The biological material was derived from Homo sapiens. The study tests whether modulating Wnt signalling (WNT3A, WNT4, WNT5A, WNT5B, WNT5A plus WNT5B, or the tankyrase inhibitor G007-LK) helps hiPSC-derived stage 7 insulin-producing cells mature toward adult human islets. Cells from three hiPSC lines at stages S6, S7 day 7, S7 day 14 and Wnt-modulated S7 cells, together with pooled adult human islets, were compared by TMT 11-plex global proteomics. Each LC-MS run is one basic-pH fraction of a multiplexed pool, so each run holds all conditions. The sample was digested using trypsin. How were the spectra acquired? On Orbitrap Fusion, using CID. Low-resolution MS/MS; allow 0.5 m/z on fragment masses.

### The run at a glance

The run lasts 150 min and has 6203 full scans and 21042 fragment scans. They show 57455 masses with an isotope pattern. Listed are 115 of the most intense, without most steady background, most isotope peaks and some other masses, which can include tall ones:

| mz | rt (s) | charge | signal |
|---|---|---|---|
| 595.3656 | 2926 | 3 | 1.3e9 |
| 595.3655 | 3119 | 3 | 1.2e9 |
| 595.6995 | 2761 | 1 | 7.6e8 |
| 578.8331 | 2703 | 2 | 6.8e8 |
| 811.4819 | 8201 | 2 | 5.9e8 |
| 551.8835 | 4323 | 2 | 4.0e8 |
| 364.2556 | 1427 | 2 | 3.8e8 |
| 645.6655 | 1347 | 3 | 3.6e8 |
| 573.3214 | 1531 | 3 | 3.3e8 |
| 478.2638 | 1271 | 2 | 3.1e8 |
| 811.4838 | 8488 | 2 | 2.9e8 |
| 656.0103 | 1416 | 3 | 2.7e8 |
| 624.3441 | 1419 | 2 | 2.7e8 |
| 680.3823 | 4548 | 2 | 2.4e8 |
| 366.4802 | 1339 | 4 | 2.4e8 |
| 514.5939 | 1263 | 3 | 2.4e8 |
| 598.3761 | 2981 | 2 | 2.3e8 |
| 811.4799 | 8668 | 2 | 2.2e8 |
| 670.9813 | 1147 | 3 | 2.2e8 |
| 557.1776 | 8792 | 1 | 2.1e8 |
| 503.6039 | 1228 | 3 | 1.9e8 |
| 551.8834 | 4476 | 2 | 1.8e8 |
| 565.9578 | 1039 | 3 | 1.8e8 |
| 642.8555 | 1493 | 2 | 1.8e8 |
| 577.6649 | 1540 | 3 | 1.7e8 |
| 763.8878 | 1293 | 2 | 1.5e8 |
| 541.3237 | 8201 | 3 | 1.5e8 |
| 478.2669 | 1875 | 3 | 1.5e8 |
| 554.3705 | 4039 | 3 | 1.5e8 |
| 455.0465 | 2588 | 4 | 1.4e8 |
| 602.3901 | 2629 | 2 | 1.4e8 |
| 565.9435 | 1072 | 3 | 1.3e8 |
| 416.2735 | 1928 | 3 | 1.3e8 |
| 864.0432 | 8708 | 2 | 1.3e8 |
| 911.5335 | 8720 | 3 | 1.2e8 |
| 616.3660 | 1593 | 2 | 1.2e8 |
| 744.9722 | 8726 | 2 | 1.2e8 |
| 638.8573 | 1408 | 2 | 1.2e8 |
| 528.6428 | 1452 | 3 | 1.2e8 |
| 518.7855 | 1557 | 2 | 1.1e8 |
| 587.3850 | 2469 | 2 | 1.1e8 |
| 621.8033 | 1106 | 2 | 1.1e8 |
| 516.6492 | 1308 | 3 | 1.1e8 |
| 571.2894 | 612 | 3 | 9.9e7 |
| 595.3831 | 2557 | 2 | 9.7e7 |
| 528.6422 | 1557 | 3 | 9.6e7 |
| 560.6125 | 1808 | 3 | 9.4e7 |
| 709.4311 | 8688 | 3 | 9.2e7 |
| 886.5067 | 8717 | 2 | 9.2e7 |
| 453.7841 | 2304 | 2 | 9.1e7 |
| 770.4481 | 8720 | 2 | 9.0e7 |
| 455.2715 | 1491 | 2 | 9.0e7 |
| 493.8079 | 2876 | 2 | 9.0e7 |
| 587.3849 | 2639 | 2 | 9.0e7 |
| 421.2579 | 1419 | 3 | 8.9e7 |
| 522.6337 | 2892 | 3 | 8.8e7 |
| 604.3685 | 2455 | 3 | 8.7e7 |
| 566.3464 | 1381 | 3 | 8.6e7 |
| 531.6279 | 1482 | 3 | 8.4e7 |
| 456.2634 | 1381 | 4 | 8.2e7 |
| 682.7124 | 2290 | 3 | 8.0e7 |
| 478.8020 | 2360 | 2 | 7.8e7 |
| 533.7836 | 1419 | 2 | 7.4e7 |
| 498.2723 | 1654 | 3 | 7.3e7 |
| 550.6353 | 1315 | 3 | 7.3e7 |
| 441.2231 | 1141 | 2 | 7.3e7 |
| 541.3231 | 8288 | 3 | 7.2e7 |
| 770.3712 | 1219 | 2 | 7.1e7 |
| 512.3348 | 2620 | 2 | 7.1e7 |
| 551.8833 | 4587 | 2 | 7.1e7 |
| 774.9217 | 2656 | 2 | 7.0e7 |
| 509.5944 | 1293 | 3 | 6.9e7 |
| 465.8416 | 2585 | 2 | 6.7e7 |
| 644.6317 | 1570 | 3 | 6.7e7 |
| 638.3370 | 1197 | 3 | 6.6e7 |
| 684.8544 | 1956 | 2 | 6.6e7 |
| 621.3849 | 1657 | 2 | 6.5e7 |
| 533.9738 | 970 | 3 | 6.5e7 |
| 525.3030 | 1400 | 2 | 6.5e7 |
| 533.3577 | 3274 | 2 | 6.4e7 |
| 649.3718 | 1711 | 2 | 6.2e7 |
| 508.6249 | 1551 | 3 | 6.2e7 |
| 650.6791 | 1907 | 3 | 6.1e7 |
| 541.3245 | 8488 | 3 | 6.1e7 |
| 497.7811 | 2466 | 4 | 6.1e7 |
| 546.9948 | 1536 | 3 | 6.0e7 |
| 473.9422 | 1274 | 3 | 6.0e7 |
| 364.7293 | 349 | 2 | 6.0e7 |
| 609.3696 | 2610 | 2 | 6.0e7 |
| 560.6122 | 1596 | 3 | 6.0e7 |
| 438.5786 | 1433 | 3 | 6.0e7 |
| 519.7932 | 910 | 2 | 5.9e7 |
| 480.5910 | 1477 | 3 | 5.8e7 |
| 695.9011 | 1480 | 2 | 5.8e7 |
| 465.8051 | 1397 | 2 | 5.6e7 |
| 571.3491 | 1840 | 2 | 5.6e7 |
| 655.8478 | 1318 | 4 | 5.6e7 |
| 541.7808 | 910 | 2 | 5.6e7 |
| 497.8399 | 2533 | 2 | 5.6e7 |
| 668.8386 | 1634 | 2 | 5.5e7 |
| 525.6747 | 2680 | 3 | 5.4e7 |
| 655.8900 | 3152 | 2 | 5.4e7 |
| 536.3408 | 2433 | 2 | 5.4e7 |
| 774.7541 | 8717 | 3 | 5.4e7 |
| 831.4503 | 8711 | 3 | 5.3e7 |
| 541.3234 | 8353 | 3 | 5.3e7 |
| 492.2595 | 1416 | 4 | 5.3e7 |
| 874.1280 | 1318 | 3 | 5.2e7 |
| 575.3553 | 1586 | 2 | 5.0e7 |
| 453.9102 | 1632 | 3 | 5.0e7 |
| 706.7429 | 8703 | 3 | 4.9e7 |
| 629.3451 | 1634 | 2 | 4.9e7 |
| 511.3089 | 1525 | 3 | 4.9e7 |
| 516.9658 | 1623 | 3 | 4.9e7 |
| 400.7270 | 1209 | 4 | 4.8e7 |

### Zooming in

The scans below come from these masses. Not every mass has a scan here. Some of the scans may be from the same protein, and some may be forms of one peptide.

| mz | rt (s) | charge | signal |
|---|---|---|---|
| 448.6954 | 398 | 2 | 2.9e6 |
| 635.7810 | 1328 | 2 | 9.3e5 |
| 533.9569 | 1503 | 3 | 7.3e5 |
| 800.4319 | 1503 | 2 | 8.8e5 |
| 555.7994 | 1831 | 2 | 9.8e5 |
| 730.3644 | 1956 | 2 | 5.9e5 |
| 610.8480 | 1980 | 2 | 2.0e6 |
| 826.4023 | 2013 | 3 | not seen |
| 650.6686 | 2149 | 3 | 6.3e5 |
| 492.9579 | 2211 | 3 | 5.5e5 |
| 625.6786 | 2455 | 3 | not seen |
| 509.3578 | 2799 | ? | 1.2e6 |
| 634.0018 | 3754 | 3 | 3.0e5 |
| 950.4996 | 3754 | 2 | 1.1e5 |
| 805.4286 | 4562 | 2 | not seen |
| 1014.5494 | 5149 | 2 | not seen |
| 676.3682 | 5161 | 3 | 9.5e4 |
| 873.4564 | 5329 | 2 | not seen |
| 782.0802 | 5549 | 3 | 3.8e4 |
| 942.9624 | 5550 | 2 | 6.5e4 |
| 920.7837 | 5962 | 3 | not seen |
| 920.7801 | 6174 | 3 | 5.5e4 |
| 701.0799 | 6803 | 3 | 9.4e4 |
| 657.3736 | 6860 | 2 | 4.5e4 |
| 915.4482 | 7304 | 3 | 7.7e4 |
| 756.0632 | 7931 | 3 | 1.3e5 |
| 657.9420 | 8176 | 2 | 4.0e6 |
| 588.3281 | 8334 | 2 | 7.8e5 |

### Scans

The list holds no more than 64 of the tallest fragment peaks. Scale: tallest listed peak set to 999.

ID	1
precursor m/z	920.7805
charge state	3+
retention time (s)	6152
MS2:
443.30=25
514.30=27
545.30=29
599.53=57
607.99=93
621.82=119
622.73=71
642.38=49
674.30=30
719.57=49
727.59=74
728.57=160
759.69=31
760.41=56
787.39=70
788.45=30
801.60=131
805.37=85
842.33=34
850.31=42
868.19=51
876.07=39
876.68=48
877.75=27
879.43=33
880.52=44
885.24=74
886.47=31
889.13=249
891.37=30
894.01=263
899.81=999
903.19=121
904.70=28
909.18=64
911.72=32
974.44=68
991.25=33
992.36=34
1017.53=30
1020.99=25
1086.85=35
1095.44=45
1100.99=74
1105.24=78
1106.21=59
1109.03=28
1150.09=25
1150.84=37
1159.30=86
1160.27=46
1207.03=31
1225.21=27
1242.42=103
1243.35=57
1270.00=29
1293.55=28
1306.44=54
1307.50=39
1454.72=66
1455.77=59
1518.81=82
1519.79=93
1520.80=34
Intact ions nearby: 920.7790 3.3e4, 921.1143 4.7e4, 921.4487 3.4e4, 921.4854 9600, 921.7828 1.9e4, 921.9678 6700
Annotated peaks:
  545.30 y4
  674.30 y5 +E
  1306.44 y10
  1518.81 y12 +PD
  443.30 b2 +(+229.16)-NV
  514.30 b3 +A
  642.38 b4 +Q
  805.37 b5 +Y
  1242.42 b9
  621.82 b9^2
  1454.72 b11 +PD
  801.60 b12^2 +F
  1293.55 b20^2
  903.19 b6-17
  974.44 b7-17
  1159.30 y9 or y19^2
  1243.35 b9 13C
  1307.50 y10 13C
  1455.77 b11 13C
  1519.79 y12 13C
Top candidate: (+229.16)-NVAQYN(+0.98)ANHPDFPM(+15.99)QIEQLER
Match confidence: 75%
Other candidates: (+229.16)-NVAQYNAN(+0.98)HPDFPM(+15.99)QIEQLER [10%]; (+229.16)-NVAQYN(+0.98)ANHPDFP(+15.99)MQIEQLER [10%]
The peaks do not settle the modification site.
From: Cytoplasmic dynein 1 heavy chain 1 (DYNC1H1, Q14204)

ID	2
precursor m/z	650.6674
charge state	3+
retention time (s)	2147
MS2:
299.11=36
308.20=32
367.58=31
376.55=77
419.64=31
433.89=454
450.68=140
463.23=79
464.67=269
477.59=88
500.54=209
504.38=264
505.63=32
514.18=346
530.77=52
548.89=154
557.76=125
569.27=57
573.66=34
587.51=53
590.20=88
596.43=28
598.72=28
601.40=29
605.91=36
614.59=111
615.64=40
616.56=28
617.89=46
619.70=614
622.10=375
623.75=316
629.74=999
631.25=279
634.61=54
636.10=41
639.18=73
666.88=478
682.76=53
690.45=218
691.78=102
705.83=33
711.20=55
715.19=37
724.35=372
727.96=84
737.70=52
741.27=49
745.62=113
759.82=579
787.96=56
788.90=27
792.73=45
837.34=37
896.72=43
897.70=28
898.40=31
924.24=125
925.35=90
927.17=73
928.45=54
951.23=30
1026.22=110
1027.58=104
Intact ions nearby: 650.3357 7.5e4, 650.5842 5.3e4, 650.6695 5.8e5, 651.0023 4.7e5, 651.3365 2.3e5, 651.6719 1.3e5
Annotated peaks:
  504.38 y3 +AGK(+229.16)
  619.70 y4 +N(+0.98)
  690.45 y5 +A
  837.34 y6 +M(+15.99)
  587.51 b3 +(+229.16)-HYG
  464.67 b6^2 +PGW
  514.18 b7^2 +V
  557.76 b8^2 +S
  631.25 b9^2 +M(+15.99)
  759.82 b12^2 +AN(+0.98)A
  787.96 b13^2 +G
  601.40 y4-18
  622.10 b9-18^2
Top candidate: (+229.16)-HYGPGWVSM(+15.99)AN(+0.98)AGK(+229.16)
Match confidence: 75%
Other candidates: something else [25%]
From: Peptidyl-prolyl cis-trans isomerase B (PPIB, P23284), if the peptide is right

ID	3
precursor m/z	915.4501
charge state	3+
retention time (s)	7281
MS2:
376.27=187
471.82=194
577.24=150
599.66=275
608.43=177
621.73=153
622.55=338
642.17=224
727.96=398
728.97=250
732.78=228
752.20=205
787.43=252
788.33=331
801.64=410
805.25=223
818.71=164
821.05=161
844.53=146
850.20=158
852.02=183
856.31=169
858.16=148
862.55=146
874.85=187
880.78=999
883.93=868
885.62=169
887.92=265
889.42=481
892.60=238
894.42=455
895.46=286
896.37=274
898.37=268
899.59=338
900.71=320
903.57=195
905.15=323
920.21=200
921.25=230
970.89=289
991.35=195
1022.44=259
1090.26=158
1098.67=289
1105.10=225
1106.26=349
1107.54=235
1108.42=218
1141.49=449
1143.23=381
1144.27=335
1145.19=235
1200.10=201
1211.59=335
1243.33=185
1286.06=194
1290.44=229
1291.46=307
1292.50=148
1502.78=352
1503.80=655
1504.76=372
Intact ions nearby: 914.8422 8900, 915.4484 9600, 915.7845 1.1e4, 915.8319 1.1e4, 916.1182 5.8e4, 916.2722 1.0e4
Annotated peaks:
  787.43 y6
  1502.78 y12
  752.20 y12^2
  805.25 b5
  991.35 b7 +N(+0.98)A
  621.73 b9^2 +NH
  727.96 b11^2 +PD
  801.64 b12^2 +F
  850.20 b13^2 +P
  1286.06 b20^2
  898.37 y7-17
Top candidate: (+229.16)-NVAQYN(+0.98)ANHPDFPMQIEQLER
Match confidence: 85%
Other candidates: (+229.16)-NVAQYNAN(+0.98)HPDFPMQIEQLER [10%]
The peaks do not settle the modification site.
From: Cytoplasmic dynein 1 heavy chain 1 (DYNC1H1, Q14204)

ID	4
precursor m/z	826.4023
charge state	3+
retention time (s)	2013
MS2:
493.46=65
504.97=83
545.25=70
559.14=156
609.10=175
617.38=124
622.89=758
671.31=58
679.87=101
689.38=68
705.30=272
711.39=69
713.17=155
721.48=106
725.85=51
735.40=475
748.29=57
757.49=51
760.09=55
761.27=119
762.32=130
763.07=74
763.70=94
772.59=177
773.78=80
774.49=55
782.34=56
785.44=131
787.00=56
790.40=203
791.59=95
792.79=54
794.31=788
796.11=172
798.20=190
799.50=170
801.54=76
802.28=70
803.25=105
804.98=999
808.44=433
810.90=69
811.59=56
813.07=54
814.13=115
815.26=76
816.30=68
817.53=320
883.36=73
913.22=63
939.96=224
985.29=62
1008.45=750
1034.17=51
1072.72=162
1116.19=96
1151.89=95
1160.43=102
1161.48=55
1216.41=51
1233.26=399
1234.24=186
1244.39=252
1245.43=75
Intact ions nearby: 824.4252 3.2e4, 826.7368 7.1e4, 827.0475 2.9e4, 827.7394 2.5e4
Annotated peaks:
  1008.45 y9
  1233.26 y11 +PQ
  617.38 y11^2
  810.90 y15^2
  985.29 b8
  1244.39 b10 +MQ
  622.89 b10^2
  671.31 b11^2 +P
  735.40 b12^2 +Q
  1151.89 b20^2
  1234.24 y11 13C
  1245.43 b10 13C
Top candidate: (+229.16)-DRTAPSAGMQPQPSLC(+57.02)SSAMR
Match confidence: 90%
From: Calcium/calmodulin-dependent protein kinase type II subunit gamma (CAMK2G, Q13555)

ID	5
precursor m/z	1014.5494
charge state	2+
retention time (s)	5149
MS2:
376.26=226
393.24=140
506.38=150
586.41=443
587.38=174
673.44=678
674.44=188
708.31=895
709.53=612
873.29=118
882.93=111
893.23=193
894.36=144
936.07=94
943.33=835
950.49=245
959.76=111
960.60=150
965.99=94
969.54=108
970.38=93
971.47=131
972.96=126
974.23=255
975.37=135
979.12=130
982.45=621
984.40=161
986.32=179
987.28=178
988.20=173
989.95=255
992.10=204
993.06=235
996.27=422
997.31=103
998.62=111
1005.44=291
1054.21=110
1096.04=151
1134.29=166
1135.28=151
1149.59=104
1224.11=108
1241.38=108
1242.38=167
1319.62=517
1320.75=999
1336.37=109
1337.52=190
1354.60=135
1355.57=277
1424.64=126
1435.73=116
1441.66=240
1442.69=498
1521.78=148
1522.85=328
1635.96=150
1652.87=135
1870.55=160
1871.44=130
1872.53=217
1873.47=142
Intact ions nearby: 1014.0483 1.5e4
Annotated peaks:
  376.26 y1 +K(+229.16)
  586.41 y3 +PL
  673.44 y4 +S
  1320.75 y10
  1435.73 y11 +D
  1522.85 y12 +S
  1635.96 y13 +I
  393.24 b1 +(+229.16)-Y
  506.38 b2 +I
  708.31 b4 +SD
  1242.38 b9
  1355.57 b10 +I
  1442.69 b11 +S
  1652.87 b13 +PL
  1337.52 b10-18
  1424.64 b11-18
  1521.78 b12-18
  1005.44 prec-18^2
  587.38 y3 13C
  674.44 y4 13C
Top candidate: (+229.16)-YISDGQ(+0.98)C(+57.02)TSISPLK(+229.16)
Match confidence: 60%
Other candidates: (+229.16)-YISDGQC(+57.02)TSISPLK(+229.16) isolated at M+1 [30%]
A deamidated peptide is hard to tell from a heavier isotope of the unmodified one.
From: Sclerostin domain-containing protein 1 (SOSTDC1, Q6X4U4)

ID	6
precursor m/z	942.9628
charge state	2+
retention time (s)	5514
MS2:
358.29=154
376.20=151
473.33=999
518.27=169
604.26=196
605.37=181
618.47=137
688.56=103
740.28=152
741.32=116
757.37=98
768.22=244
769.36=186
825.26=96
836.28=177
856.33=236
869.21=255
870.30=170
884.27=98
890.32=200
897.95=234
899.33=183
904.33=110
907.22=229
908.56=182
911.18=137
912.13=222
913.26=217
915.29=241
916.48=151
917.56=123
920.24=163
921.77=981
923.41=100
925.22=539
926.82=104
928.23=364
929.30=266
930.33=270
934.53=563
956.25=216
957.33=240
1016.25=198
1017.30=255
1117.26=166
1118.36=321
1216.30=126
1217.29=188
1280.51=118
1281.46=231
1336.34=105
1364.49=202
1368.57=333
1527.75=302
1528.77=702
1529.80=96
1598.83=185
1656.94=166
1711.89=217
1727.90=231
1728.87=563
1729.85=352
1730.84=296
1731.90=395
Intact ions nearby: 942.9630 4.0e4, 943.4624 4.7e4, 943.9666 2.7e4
Annotated peaks:
  1016.25 y8
  1117.26 y9 +T
  1280.51 y10 +Y
  1527.75 y12 +C(+57.02)S
  358.29 b1 +(+229.16)-Q
  518.27 b2 +C(+57.02)
  768.22 b4 +SY
  869.21 b5 +T
  956.25 b6 +S
  1216.30 b8 +PY
  740.28 a4
  870.30 b5 13C
Top candidate: (+229.16)-QC(+57.02)SYTSPYFYALR
Match confidence: 99%
From: Zinc finger protein 462 (ZNF462, Q96JM2)

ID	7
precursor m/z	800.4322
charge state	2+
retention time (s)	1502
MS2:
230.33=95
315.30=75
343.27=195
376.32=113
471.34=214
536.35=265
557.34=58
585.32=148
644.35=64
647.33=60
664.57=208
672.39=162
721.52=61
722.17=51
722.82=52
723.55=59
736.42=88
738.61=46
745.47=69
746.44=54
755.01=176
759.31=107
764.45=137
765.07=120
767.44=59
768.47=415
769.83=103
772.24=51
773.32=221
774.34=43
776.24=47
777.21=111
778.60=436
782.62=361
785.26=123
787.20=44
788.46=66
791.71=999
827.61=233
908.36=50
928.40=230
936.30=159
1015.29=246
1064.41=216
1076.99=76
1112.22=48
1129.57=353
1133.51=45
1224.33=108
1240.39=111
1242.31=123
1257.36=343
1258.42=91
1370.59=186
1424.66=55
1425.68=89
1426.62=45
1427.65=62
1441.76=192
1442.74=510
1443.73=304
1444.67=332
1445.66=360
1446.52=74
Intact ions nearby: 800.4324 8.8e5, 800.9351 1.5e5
Annotated peaks:
  376.32 y1 +K(+229.16)
  536.35 y2 +C(+57.02)
  664.57 y3 +Q
  827.61 y4 +Y
  928.40 y5 +T
  1015.29 y6 +S
  1129.57 y7 +N
  1257.36 y8 +Q
  343.27 b1 +(+229.16)-L
  471.34 b2 +Q
  585.32 b3 +N
  672.39 b4 +S
  773.32 b5 +T
  936.30 b6 +Y
  1064.41 b7 +Q
  1224.33 b8 +C(+57.02)
  647.33 y3-17
  315.30 a1
  557.34 a3
  644.35 a4
  745.47 a5
  791.71 prec-18^2
  774.34 b5 13C
  1258.42 y8 13C
Top candidate: (+229.16)-LQNSTYQC(+57.02)K(+229.16)
Match confidence: 99%
From: Zinc finger protein 462 (ZNF462, Q96JM2)

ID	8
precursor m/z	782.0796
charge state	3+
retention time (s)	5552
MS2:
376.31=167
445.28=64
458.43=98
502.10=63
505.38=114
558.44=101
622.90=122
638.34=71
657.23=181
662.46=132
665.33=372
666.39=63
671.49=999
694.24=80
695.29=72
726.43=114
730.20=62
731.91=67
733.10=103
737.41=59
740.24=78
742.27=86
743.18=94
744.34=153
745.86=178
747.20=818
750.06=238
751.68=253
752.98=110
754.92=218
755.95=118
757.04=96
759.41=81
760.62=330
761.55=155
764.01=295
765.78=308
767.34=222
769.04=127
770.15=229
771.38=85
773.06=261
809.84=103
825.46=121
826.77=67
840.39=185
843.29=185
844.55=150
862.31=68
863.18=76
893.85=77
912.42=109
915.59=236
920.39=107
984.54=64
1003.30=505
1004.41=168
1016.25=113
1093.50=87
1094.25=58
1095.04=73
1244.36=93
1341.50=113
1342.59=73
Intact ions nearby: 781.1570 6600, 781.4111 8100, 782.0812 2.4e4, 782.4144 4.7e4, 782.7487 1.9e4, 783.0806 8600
Annotated peaks:
  376.31 y1 +K(+229.16)
  505.38 y2 +E
  665.33 y3 +C(+57.02)
  915.59 y5 +HL
  458.43 y5^2
  1016.25 y6 +T
  1244.36 y8 +PM
  622.90 y8^2
  1341.50 y9 +P
  671.49 y9^2
  751.68 y10^2 +C(+57.02)
  844.55 y12^2 +SV
  893.85 y13^2 +V
  445.28 b2 +(+229.16)-SQ
  558.44 b3 +I
  657.23 b4 +V
  744.34 b5 +S
  843.29 b6 +V
  1003.30 b7 +C(+57.02)
  840.39 b13^2
  920.39 b14^2 +C(+57.02)
  726.43 b5-18
  825.46 b6-18
  666.39 y3 13C
  1004.41 b7 13C
  1342.59 y9 13C
Top candidate: (+229.16)-SQIVSVC(+57.02)PPMTHLC(+57.02)EK(+229.16)
Match confidence: 99%
From: Death-associated protein kinase 1 (DAPK1, P53355)

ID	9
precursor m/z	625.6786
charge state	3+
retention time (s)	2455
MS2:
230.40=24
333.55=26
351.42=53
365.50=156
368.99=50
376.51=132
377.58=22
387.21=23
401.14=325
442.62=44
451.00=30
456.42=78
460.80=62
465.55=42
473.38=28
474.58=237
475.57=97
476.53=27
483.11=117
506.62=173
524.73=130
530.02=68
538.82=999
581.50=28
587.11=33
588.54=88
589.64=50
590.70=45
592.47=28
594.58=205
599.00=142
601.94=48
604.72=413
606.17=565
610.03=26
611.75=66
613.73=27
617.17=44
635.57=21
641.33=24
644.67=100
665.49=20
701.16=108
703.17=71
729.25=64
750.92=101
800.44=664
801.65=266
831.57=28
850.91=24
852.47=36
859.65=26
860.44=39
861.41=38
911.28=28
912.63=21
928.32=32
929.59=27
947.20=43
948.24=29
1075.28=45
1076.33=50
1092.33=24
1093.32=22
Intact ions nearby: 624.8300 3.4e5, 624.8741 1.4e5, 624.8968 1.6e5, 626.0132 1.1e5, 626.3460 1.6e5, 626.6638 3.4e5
Annotated peaks:
  376.51 y1 +K(+229.16)
  588.54 y3 +LV
  592.47 b4
  729.25 b5 +H
  365.50 b5^2
  474.58 b7^2 +AF
  644.67 b10^2 +QPD
  701.16 b11^2 +L
  401.14 b6^2 or y5^2
  800.44 y5 or b6
  377.58 y1 13C
Top candidate: (+229.16)-M(+15.99)ASGHAFQPDLVK(+229.16)
Match confidence: 99%
From: Acetoacetyl-CoA synthetase (AACS, Q86V21)

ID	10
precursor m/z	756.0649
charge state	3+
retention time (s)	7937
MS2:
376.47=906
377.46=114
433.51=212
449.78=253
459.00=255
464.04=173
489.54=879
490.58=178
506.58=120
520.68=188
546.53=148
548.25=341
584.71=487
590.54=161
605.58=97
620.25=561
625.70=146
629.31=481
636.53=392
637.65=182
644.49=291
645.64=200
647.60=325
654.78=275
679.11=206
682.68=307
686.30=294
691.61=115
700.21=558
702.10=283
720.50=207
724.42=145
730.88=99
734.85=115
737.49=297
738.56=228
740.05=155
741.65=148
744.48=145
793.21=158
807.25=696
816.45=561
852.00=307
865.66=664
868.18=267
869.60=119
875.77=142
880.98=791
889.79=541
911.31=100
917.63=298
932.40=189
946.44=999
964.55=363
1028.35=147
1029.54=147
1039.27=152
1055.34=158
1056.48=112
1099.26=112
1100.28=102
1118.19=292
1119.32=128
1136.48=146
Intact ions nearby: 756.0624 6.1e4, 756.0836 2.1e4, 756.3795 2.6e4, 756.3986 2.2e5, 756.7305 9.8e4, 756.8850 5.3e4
Annotated peaks:
  376.47 y1 +K(+229.16)
  489.54 y2 +L
  636.53 y3 +F
  737.49 y4 +T
  744.48 y10^2
  793.21 y11^2 +P
  464.04 b6^2
  520.68 b7^2 +I
  584.71 b8^2 +Q
  620.25 b9^2 +A
  700.21 b10^2 +C(+57.02)
  889.79 b13^2 +MTF
  946.44 b14^2 +L
  377.46 y1 13C
  490.58 y2 13C
  637.65 y3 13C
Top candidate: (+229.16)-EHGEPFIQAC(+57.02)MTFLK(+229.16)
Match confidence: 99%
From: CCR4-NOT transcription complex subunit 1 (CNOT1, A5YKK6)

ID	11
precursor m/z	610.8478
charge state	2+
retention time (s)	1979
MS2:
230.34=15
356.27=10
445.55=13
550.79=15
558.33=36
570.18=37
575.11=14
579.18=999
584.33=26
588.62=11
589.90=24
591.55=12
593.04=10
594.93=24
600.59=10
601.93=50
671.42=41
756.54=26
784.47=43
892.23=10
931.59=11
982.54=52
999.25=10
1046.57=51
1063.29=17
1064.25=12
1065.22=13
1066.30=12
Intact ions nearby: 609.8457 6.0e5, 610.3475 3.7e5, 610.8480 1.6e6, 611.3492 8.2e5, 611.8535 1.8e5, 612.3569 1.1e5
Annotated peaks:
  558.33 b3 +(+229.16)-SQL
  671.42 b4 +L
  784.47 b5 +I
  931.59 b6 +M(+15.99)
  1046.57 b7 +D
  756.54 a5
  601.93 prec-18^2
Top candidate: (+229.16)-SQLLIM(+15.99)DR
Match confidence: 90%
From: Syntaxin-binding protein 2 (STXBP2, Q15833)

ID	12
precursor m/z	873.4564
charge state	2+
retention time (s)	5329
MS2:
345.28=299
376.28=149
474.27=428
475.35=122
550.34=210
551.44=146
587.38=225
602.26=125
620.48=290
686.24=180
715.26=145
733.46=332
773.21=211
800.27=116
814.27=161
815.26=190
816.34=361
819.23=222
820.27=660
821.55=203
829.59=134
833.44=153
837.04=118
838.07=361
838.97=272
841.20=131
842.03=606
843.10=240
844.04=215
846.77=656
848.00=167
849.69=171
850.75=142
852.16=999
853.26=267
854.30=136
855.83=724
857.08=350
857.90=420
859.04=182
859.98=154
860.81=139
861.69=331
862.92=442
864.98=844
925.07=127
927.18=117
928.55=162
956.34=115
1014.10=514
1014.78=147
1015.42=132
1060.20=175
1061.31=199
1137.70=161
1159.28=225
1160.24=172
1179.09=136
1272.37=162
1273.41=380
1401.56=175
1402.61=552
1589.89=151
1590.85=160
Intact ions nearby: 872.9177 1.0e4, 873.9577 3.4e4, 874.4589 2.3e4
Annotated peaks:
  345.28 y3 +GIR
  602.26 y6 +AAD
  474.27 b2 +(+229.16)-ED
  587.38 b3 +L
  475.35 b2 13C
Top candidate: (+229.16)-EDLVQIC(+57.02)GAADGIR
Match confidence: 90%
From: Upstream-binding protein 1 (UBP1, Q9NZI7)

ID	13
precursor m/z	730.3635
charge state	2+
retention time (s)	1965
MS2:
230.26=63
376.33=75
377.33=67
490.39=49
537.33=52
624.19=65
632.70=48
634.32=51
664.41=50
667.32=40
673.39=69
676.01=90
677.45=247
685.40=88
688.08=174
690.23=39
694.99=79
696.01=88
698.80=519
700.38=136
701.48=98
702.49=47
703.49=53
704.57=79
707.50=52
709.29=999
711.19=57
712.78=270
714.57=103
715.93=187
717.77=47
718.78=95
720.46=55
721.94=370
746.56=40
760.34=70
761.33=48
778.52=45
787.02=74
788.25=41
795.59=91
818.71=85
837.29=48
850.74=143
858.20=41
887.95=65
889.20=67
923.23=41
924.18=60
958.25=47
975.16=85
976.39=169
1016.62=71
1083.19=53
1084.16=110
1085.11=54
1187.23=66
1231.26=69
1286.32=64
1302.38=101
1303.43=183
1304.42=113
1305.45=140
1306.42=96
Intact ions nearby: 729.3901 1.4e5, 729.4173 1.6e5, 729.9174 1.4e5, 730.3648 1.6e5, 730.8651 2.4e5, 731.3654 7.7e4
Annotated peaks:
  673.39 y6
  537.33 b2 +(+229.16)-FC(+57.02)
  624.19 b3 +S
Top candidate: (+229.16)-FC(+57.02)SYTSPNVR
Match confidence: 90%
From: Zinc finger protein 462 (ZNF462, Q96JM2)

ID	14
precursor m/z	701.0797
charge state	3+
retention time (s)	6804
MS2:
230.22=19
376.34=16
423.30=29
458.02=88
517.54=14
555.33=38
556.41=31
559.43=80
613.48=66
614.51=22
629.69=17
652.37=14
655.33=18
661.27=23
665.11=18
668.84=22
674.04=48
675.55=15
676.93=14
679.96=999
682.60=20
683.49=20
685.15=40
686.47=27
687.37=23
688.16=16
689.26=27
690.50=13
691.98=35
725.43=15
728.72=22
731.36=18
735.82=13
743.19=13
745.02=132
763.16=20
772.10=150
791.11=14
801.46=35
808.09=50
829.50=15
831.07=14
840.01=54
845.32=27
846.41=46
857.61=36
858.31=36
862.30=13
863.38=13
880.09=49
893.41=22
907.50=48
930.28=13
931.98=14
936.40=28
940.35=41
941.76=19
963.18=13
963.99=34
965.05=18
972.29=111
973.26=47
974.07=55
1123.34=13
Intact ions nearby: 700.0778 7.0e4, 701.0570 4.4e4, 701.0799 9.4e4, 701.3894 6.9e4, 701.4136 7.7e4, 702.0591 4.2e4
Annotated peaks:
  613.48 y5
  728.72 y6 +D
  857.61 y7 +E
  772.10 y12^2
  880.09 y14^2 +TD
  559.43 b3 +(+229.16)-ITD
  745.02 b10^2
  801.46 b11^2 +L
  858.31 b12^2 +L
  907.50 b13^2 +V
  614.51 y5 13C
Top candidate: (+229.16)-ITDGSPSK(+229.16)EDLLVLR
Match confidence: 99%
From: Cohesin subunit SA-1 (STAG1, Q8WVM7)

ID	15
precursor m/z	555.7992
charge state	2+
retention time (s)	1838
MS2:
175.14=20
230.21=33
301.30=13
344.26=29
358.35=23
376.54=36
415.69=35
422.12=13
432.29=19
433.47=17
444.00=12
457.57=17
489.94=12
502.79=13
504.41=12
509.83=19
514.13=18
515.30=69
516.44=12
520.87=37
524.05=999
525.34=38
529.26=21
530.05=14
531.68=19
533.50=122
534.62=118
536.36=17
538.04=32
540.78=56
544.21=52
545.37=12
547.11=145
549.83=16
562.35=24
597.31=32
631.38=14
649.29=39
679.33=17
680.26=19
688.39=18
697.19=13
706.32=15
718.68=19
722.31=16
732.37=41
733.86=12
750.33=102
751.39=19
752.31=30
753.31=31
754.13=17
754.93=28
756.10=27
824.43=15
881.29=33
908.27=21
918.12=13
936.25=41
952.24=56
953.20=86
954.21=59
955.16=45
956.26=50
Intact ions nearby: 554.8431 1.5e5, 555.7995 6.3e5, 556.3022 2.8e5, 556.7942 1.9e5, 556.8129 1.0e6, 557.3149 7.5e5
Annotated peaks:
  175.14 y1 +R
  753.31 y6
  562.35 b4
  649.29 b5 +S
  750.33 b6 +T
  544.21 b4-18
  732.37 b6-18
  545.37 b4-18 13C
  751.39 b6 13C
  754.13 y6 13C
Top candidate: (+229.16)-GAGFSTWR
Match confidence: 99%
From: Zinc transporter ZIP11 (SLC39A11, Q8N1S5)

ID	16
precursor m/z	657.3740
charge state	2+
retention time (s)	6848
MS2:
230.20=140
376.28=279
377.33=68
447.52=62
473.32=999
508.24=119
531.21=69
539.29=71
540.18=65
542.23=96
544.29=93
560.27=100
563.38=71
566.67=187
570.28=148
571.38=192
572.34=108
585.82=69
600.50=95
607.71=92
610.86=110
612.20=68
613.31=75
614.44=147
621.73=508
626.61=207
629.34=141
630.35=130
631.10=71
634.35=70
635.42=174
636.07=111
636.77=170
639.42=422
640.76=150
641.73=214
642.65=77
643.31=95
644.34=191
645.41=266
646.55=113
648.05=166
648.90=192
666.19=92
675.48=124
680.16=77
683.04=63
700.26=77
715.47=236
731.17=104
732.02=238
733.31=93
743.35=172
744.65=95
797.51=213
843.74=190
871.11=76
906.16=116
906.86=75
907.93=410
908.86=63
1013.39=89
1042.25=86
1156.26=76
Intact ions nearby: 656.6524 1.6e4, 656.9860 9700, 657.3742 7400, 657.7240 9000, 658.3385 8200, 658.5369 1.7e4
Annotated peaks:
  571.38 y4
  700.26 y5 +E
  1013.39 y8 +ALE
  614.44 b4
  743.35 b5 +E
Top candidate: (+229.16)-AALEEWLPR
Match confidence: 90%
From: Endonuclease III-like protein 1 (NTHL1, P78549)

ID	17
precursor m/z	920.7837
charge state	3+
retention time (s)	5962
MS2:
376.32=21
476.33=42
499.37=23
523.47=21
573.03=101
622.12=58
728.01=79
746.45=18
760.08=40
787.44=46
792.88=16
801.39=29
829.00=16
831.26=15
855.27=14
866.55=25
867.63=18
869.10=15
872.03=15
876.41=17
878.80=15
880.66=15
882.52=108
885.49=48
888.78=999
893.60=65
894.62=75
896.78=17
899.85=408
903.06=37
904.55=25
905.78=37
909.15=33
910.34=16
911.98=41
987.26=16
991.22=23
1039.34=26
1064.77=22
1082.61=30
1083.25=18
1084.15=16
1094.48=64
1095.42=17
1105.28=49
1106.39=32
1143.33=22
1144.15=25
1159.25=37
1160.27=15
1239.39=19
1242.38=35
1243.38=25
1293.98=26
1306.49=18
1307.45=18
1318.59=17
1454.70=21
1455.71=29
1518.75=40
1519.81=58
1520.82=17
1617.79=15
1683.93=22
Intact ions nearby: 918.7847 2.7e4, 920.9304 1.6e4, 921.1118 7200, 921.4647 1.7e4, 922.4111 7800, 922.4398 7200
Annotated peaks: no assignments
Top candidate: not identified

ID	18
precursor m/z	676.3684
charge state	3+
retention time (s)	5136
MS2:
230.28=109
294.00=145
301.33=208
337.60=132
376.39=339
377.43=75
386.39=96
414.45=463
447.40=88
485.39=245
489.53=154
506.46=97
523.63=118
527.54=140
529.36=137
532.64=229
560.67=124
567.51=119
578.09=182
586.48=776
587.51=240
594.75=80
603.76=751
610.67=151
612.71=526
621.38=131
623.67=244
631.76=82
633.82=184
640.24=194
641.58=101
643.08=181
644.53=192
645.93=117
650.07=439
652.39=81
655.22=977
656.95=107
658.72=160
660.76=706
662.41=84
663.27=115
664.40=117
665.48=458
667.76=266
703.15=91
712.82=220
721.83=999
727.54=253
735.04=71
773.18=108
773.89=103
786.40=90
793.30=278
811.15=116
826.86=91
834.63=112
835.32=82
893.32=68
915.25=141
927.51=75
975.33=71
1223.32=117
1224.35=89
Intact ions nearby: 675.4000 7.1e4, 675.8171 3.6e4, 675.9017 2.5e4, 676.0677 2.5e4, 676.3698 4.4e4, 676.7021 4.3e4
Annotated peaks:
  376.39 y1 +K(+229.16)
  489.53 y2 +L
  586.48 y3 +P
  294.00 y3^2
  786.40 y5 +IS
  631.76 y9^2
  660.76 y10^2 +G
  506.46 b2 +(+229.16)-YI
  893.32 b6
  527.54 b7^2 +C(+57.02)
  578.09 b8^2 +T
  621.38 b9^2 +S
  721.83 b11^2 +IS
  826.86 b13^2 +PL
  377.43 y1 13C
  587.51 y3 13C
Top candidate: (+229.16)-YISDGQC(+57.02)TSISPLK(+229.16)
Match confidence: 99%
From: Sclerostin domain-containing protein 1 (SOSTDC1, Q6X4U4)

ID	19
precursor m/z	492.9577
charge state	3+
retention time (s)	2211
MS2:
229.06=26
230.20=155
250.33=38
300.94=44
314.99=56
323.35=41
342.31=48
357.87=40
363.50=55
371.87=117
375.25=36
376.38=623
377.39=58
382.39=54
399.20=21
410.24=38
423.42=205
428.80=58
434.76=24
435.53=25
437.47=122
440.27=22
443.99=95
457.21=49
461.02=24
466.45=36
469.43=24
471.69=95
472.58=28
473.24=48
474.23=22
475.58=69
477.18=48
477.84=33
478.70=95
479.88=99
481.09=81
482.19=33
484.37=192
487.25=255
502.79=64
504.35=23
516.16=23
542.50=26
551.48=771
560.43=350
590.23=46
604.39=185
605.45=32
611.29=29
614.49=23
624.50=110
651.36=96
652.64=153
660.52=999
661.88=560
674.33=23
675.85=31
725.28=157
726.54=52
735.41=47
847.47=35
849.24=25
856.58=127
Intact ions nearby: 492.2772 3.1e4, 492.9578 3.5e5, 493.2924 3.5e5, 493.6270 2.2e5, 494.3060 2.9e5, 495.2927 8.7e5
Annotated peaks:
  376.38 y1 +K(+229.16)
  604.39 y3 +LD
  735.41 y4 +M
  371.87 b4^2
  437.47 b5^2 +M
  551.48 b7^2 +LD
  473.24 y2-18
  487.25 prec-18^3
  377.39 y1 13C
  605.45 y3 13C
Top candidate: (+229.16)-LRENMLDK(+229.16)
Match confidence: 95%
From: Protein FAM118B (FAM118B, Q9BPY3)

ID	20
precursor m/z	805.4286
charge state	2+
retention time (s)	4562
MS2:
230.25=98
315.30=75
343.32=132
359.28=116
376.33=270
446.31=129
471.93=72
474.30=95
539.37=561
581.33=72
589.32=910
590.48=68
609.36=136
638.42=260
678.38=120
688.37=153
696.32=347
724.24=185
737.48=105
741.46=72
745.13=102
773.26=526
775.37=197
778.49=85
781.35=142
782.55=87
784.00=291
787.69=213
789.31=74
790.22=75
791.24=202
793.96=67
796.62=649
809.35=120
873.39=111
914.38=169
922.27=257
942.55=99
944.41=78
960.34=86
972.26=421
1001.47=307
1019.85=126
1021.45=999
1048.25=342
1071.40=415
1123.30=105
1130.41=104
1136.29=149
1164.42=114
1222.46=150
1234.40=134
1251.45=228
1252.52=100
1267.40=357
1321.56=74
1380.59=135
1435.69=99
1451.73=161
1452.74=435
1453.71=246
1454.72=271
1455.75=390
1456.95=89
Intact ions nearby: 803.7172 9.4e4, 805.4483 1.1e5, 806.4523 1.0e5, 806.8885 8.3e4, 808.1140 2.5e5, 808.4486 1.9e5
Annotated peaks:
  737.48 y6
  922.27 y8 +GQ
  1021.45 y9 +V
  1136.29 y10 +D
  1267.40 y11 +M
  343.32 b1 +(+229.16)-I
  474.30 b2 +M
  589.32 b3 +D
  688.37 b4 +V
  745.13 b5 +G
  873.39 b6 +Q
  960.34 b7 +S
  1123.30 b8 +Y
  1222.46 b9 +V
  1321.56 b10 +V
  1435.69 b11 +N
  315.30 a1
  446.31 a2
  796.62 prec-18^2
  590.48 b3 13C
Top candidate: (+229.16)-IMDVGQSYVVNR
Match confidence: 99%
From: 6-phosphofructo-2-kinase/fructose-2,6-bisphosphatase 4 (PFKFB4, Q16877)

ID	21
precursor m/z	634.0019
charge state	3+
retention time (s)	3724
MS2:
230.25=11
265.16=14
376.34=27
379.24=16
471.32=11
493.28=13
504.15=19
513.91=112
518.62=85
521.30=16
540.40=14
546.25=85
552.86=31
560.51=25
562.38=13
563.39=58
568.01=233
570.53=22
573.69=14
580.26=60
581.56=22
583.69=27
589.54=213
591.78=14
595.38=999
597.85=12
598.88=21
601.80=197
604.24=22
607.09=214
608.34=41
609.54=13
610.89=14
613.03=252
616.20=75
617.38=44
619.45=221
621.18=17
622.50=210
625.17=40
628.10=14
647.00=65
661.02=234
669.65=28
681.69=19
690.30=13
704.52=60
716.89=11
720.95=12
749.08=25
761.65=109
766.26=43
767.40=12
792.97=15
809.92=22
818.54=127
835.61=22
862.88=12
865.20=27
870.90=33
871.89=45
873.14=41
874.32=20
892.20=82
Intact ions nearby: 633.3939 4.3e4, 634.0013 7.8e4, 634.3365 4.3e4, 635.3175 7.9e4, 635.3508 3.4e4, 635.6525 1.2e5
Annotated peaks:
  580.26 y5
  766.26 y7 +GE
  669.65 y10^2 +DK(+229.16)V
  563.39 b3 +(+229.16)-SFV
  518.62 b5^2 +DK(+229.16)
  568.01 b6^2 +V
  661.02 b8^2 +GE
  704.52 b9^2 +S
  761.65 b10^2 +N
  818.54 b11^2 +N
  892.20 b12^2 +M(+15.99)
  595.38 b12^3
  767.40 y7 13C
Top candidate: (+229.16)-SFVDK(+229.16)VGESNNM(+15.99)V
Match confidence: 99%
From: Vesicle transport protein GOT1B (GOLT1B, Q9Y3E0)

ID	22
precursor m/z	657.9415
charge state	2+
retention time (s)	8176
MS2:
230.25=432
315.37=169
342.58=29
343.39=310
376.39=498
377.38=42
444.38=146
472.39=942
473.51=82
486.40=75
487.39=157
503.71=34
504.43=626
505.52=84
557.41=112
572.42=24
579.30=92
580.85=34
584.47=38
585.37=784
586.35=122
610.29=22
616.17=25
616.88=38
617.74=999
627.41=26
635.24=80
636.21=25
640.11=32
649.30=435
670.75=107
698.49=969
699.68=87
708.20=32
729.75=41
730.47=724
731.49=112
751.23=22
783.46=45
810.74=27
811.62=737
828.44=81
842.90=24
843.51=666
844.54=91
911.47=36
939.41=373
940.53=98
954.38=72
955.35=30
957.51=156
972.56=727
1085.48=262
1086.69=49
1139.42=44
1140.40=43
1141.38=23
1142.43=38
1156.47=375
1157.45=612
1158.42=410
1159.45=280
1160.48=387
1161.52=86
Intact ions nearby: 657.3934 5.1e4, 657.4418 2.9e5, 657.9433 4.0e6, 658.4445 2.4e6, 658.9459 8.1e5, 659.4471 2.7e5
Annotated peaks:
  376.39 y1 +K(+229.16)
  504.43 y2 +Q
  617.74 y3 +L
  730.47 y4 +L
  843.51 y5 +L
  972.56 y6 +E
  343.39 b1 +(+229.16)-L
  472.39 b2 +E
  585.37 b3 +L
  698.49 b4 +L
  811.62 b5 +L
  939.41 b6 +Q
  486.40 y2-18
  315.37 a1
  444.38 a2
  557.41 a3
  649.30 prec-18^2
  377.38 y1 13C
  473.51 b2 13C
  505.52 y2 13C
  586.35 b3 13C
  699.68 b4 13C
  731.49 y4 13C
  844.54 y5 13C
  940.53 b6 13C
Top candidate: (+229.16)-LELLLQK(+229.16)
Match confidence: 75%
Other candidates: (+229.16)-LELILQK(+229.16) [10%]; (+229.16)-LEILLQK(+229.16) [10%]
The sequence fits with Ile and with Leu.
From: Cohesin subunit SA-1 (STAG1, Q8WVM7) (or a close relative)

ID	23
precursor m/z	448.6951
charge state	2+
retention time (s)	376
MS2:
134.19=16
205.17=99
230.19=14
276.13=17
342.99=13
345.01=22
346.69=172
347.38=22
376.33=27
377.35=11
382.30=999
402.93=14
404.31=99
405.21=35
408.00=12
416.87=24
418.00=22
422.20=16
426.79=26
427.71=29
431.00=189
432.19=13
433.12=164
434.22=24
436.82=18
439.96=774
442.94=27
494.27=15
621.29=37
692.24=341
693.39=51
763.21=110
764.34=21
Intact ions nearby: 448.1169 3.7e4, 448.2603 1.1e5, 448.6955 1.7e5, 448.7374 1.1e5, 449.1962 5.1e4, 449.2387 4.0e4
Annotated peaks: no assignments
Top candidate: unidentified

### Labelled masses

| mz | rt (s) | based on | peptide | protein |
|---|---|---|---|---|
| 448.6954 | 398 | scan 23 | unknown | - |
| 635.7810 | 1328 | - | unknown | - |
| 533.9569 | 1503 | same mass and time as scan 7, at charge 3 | (+229.16)-LQNSTYQC(+57.02)K(+229.16) | ZNF462 |
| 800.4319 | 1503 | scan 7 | (+229.16)-LQNSTYQC(+57.02)K(+229.16) | ZNF462 |
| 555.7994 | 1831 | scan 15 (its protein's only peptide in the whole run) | (+229.16)-GAGFSTWR | SLC39A11 (rests on one peptide) |
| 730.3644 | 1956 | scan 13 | (+229.16)-FC(+57.02)SYTSPNVR | ZNF462 |
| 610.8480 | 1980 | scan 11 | (+229.16)-SQLLIM(+15.99)DR | STXBP2 |
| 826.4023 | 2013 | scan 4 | (+229.16)-DRTAPSAGMQPQPSLC(+57.02)SSAMR | CAMK2G |
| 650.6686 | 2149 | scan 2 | (+229.16)-HYGPGWVSM(+15.99)AN(+0.98)AGK(+229.16) (uncertain) | PPIB, if the peptide is right |
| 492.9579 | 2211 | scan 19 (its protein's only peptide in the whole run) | (+229.16)-LRENMLDK(+229.16) | FAM118B (rests on one peptide) |
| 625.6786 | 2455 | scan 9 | (+229.16)-M(+15.99)ASGHAFQPDLVK(+229.16) | AACS |
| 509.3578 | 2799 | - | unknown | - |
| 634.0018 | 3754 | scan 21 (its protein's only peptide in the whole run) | (+229.16)-SFVDK(+229.16)VGESNNM(+15.99)V | GOLT1B (rests on one peptide) |
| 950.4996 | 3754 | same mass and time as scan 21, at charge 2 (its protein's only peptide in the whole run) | (+229.16)-SFVDK(+229.16)VGESNNM(+15.99)V | GOLT1B (rests on one peptide) |
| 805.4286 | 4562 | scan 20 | (+229.16)-IMDVGQSYVVNR | PFKFB4 |
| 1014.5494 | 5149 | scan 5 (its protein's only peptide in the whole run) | (+229.16)-YISDGQ(+0.98)C(+57.02)TSISPLK(+229.16) (uncertain) | SOSTDC1 (rests on one peptide) |
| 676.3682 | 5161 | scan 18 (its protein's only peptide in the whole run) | (+229.16)-YISDGQC(+57.02)TSISPLK(+229.16) | SOSTDC1 (rests on one peptide) |
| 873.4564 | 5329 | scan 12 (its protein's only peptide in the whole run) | (+229.16)-EDLVQIC(+57.02)GAADGIR | UBP1 (rests on one peptide) |
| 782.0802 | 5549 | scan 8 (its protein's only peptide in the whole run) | (+229.16)-SQIVSVC(+57.02)PPMTHLC(+57.02)EK(+229.16) | DAPK1 (rests on one peptide) |
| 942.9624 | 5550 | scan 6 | (+229.16)-QC(+57.02)SYTSPYFYALR | ZNF462 |
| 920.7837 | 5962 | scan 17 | unknown | - |
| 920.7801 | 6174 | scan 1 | (+229.16)-NVAQYN(+0.98)ANHPDFPM(+15.99)QIEQLER (site uncertain) | DYNC1H1 |
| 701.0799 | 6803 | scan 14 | (+229.16)-ITDGSPSK(+229.16)EDLLVLR | STAG1 |
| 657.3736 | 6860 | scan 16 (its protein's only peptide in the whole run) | (+229.16)-AALEEWLPR | NTHL1 (rests on one peptide) |
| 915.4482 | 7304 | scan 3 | (+229.16)-NVAQYN(+0.98)ANHPDFPMQIEQLER (site uncertain) | DYNC1H1 |
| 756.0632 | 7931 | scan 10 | (+229.16)-EHGEPFIQAC(+57.02)MTFLK(+229.16) | CNOT1 |
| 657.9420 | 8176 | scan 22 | (+229.16)-LELLLQK(+229.16) (I or L uncertain) | STAG1 (or a close relative) |
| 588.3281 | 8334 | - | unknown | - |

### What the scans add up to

- Scans 6, 7 and 13: 3 peptides of Zinc finger protein 462 (ZNF462, Q96JM2). These scans cover residues 929-938, 1269-1281 and 1887-1895 of its 2506 residues.
- Scans 14 and 22: 2 peptides of Cohesin subunit SA-1 (STAG1, Q8WVM7). These scans cover residues 267-273 and 752-766 of its 1258 residues. 1 of the peptides could also come from a close relative.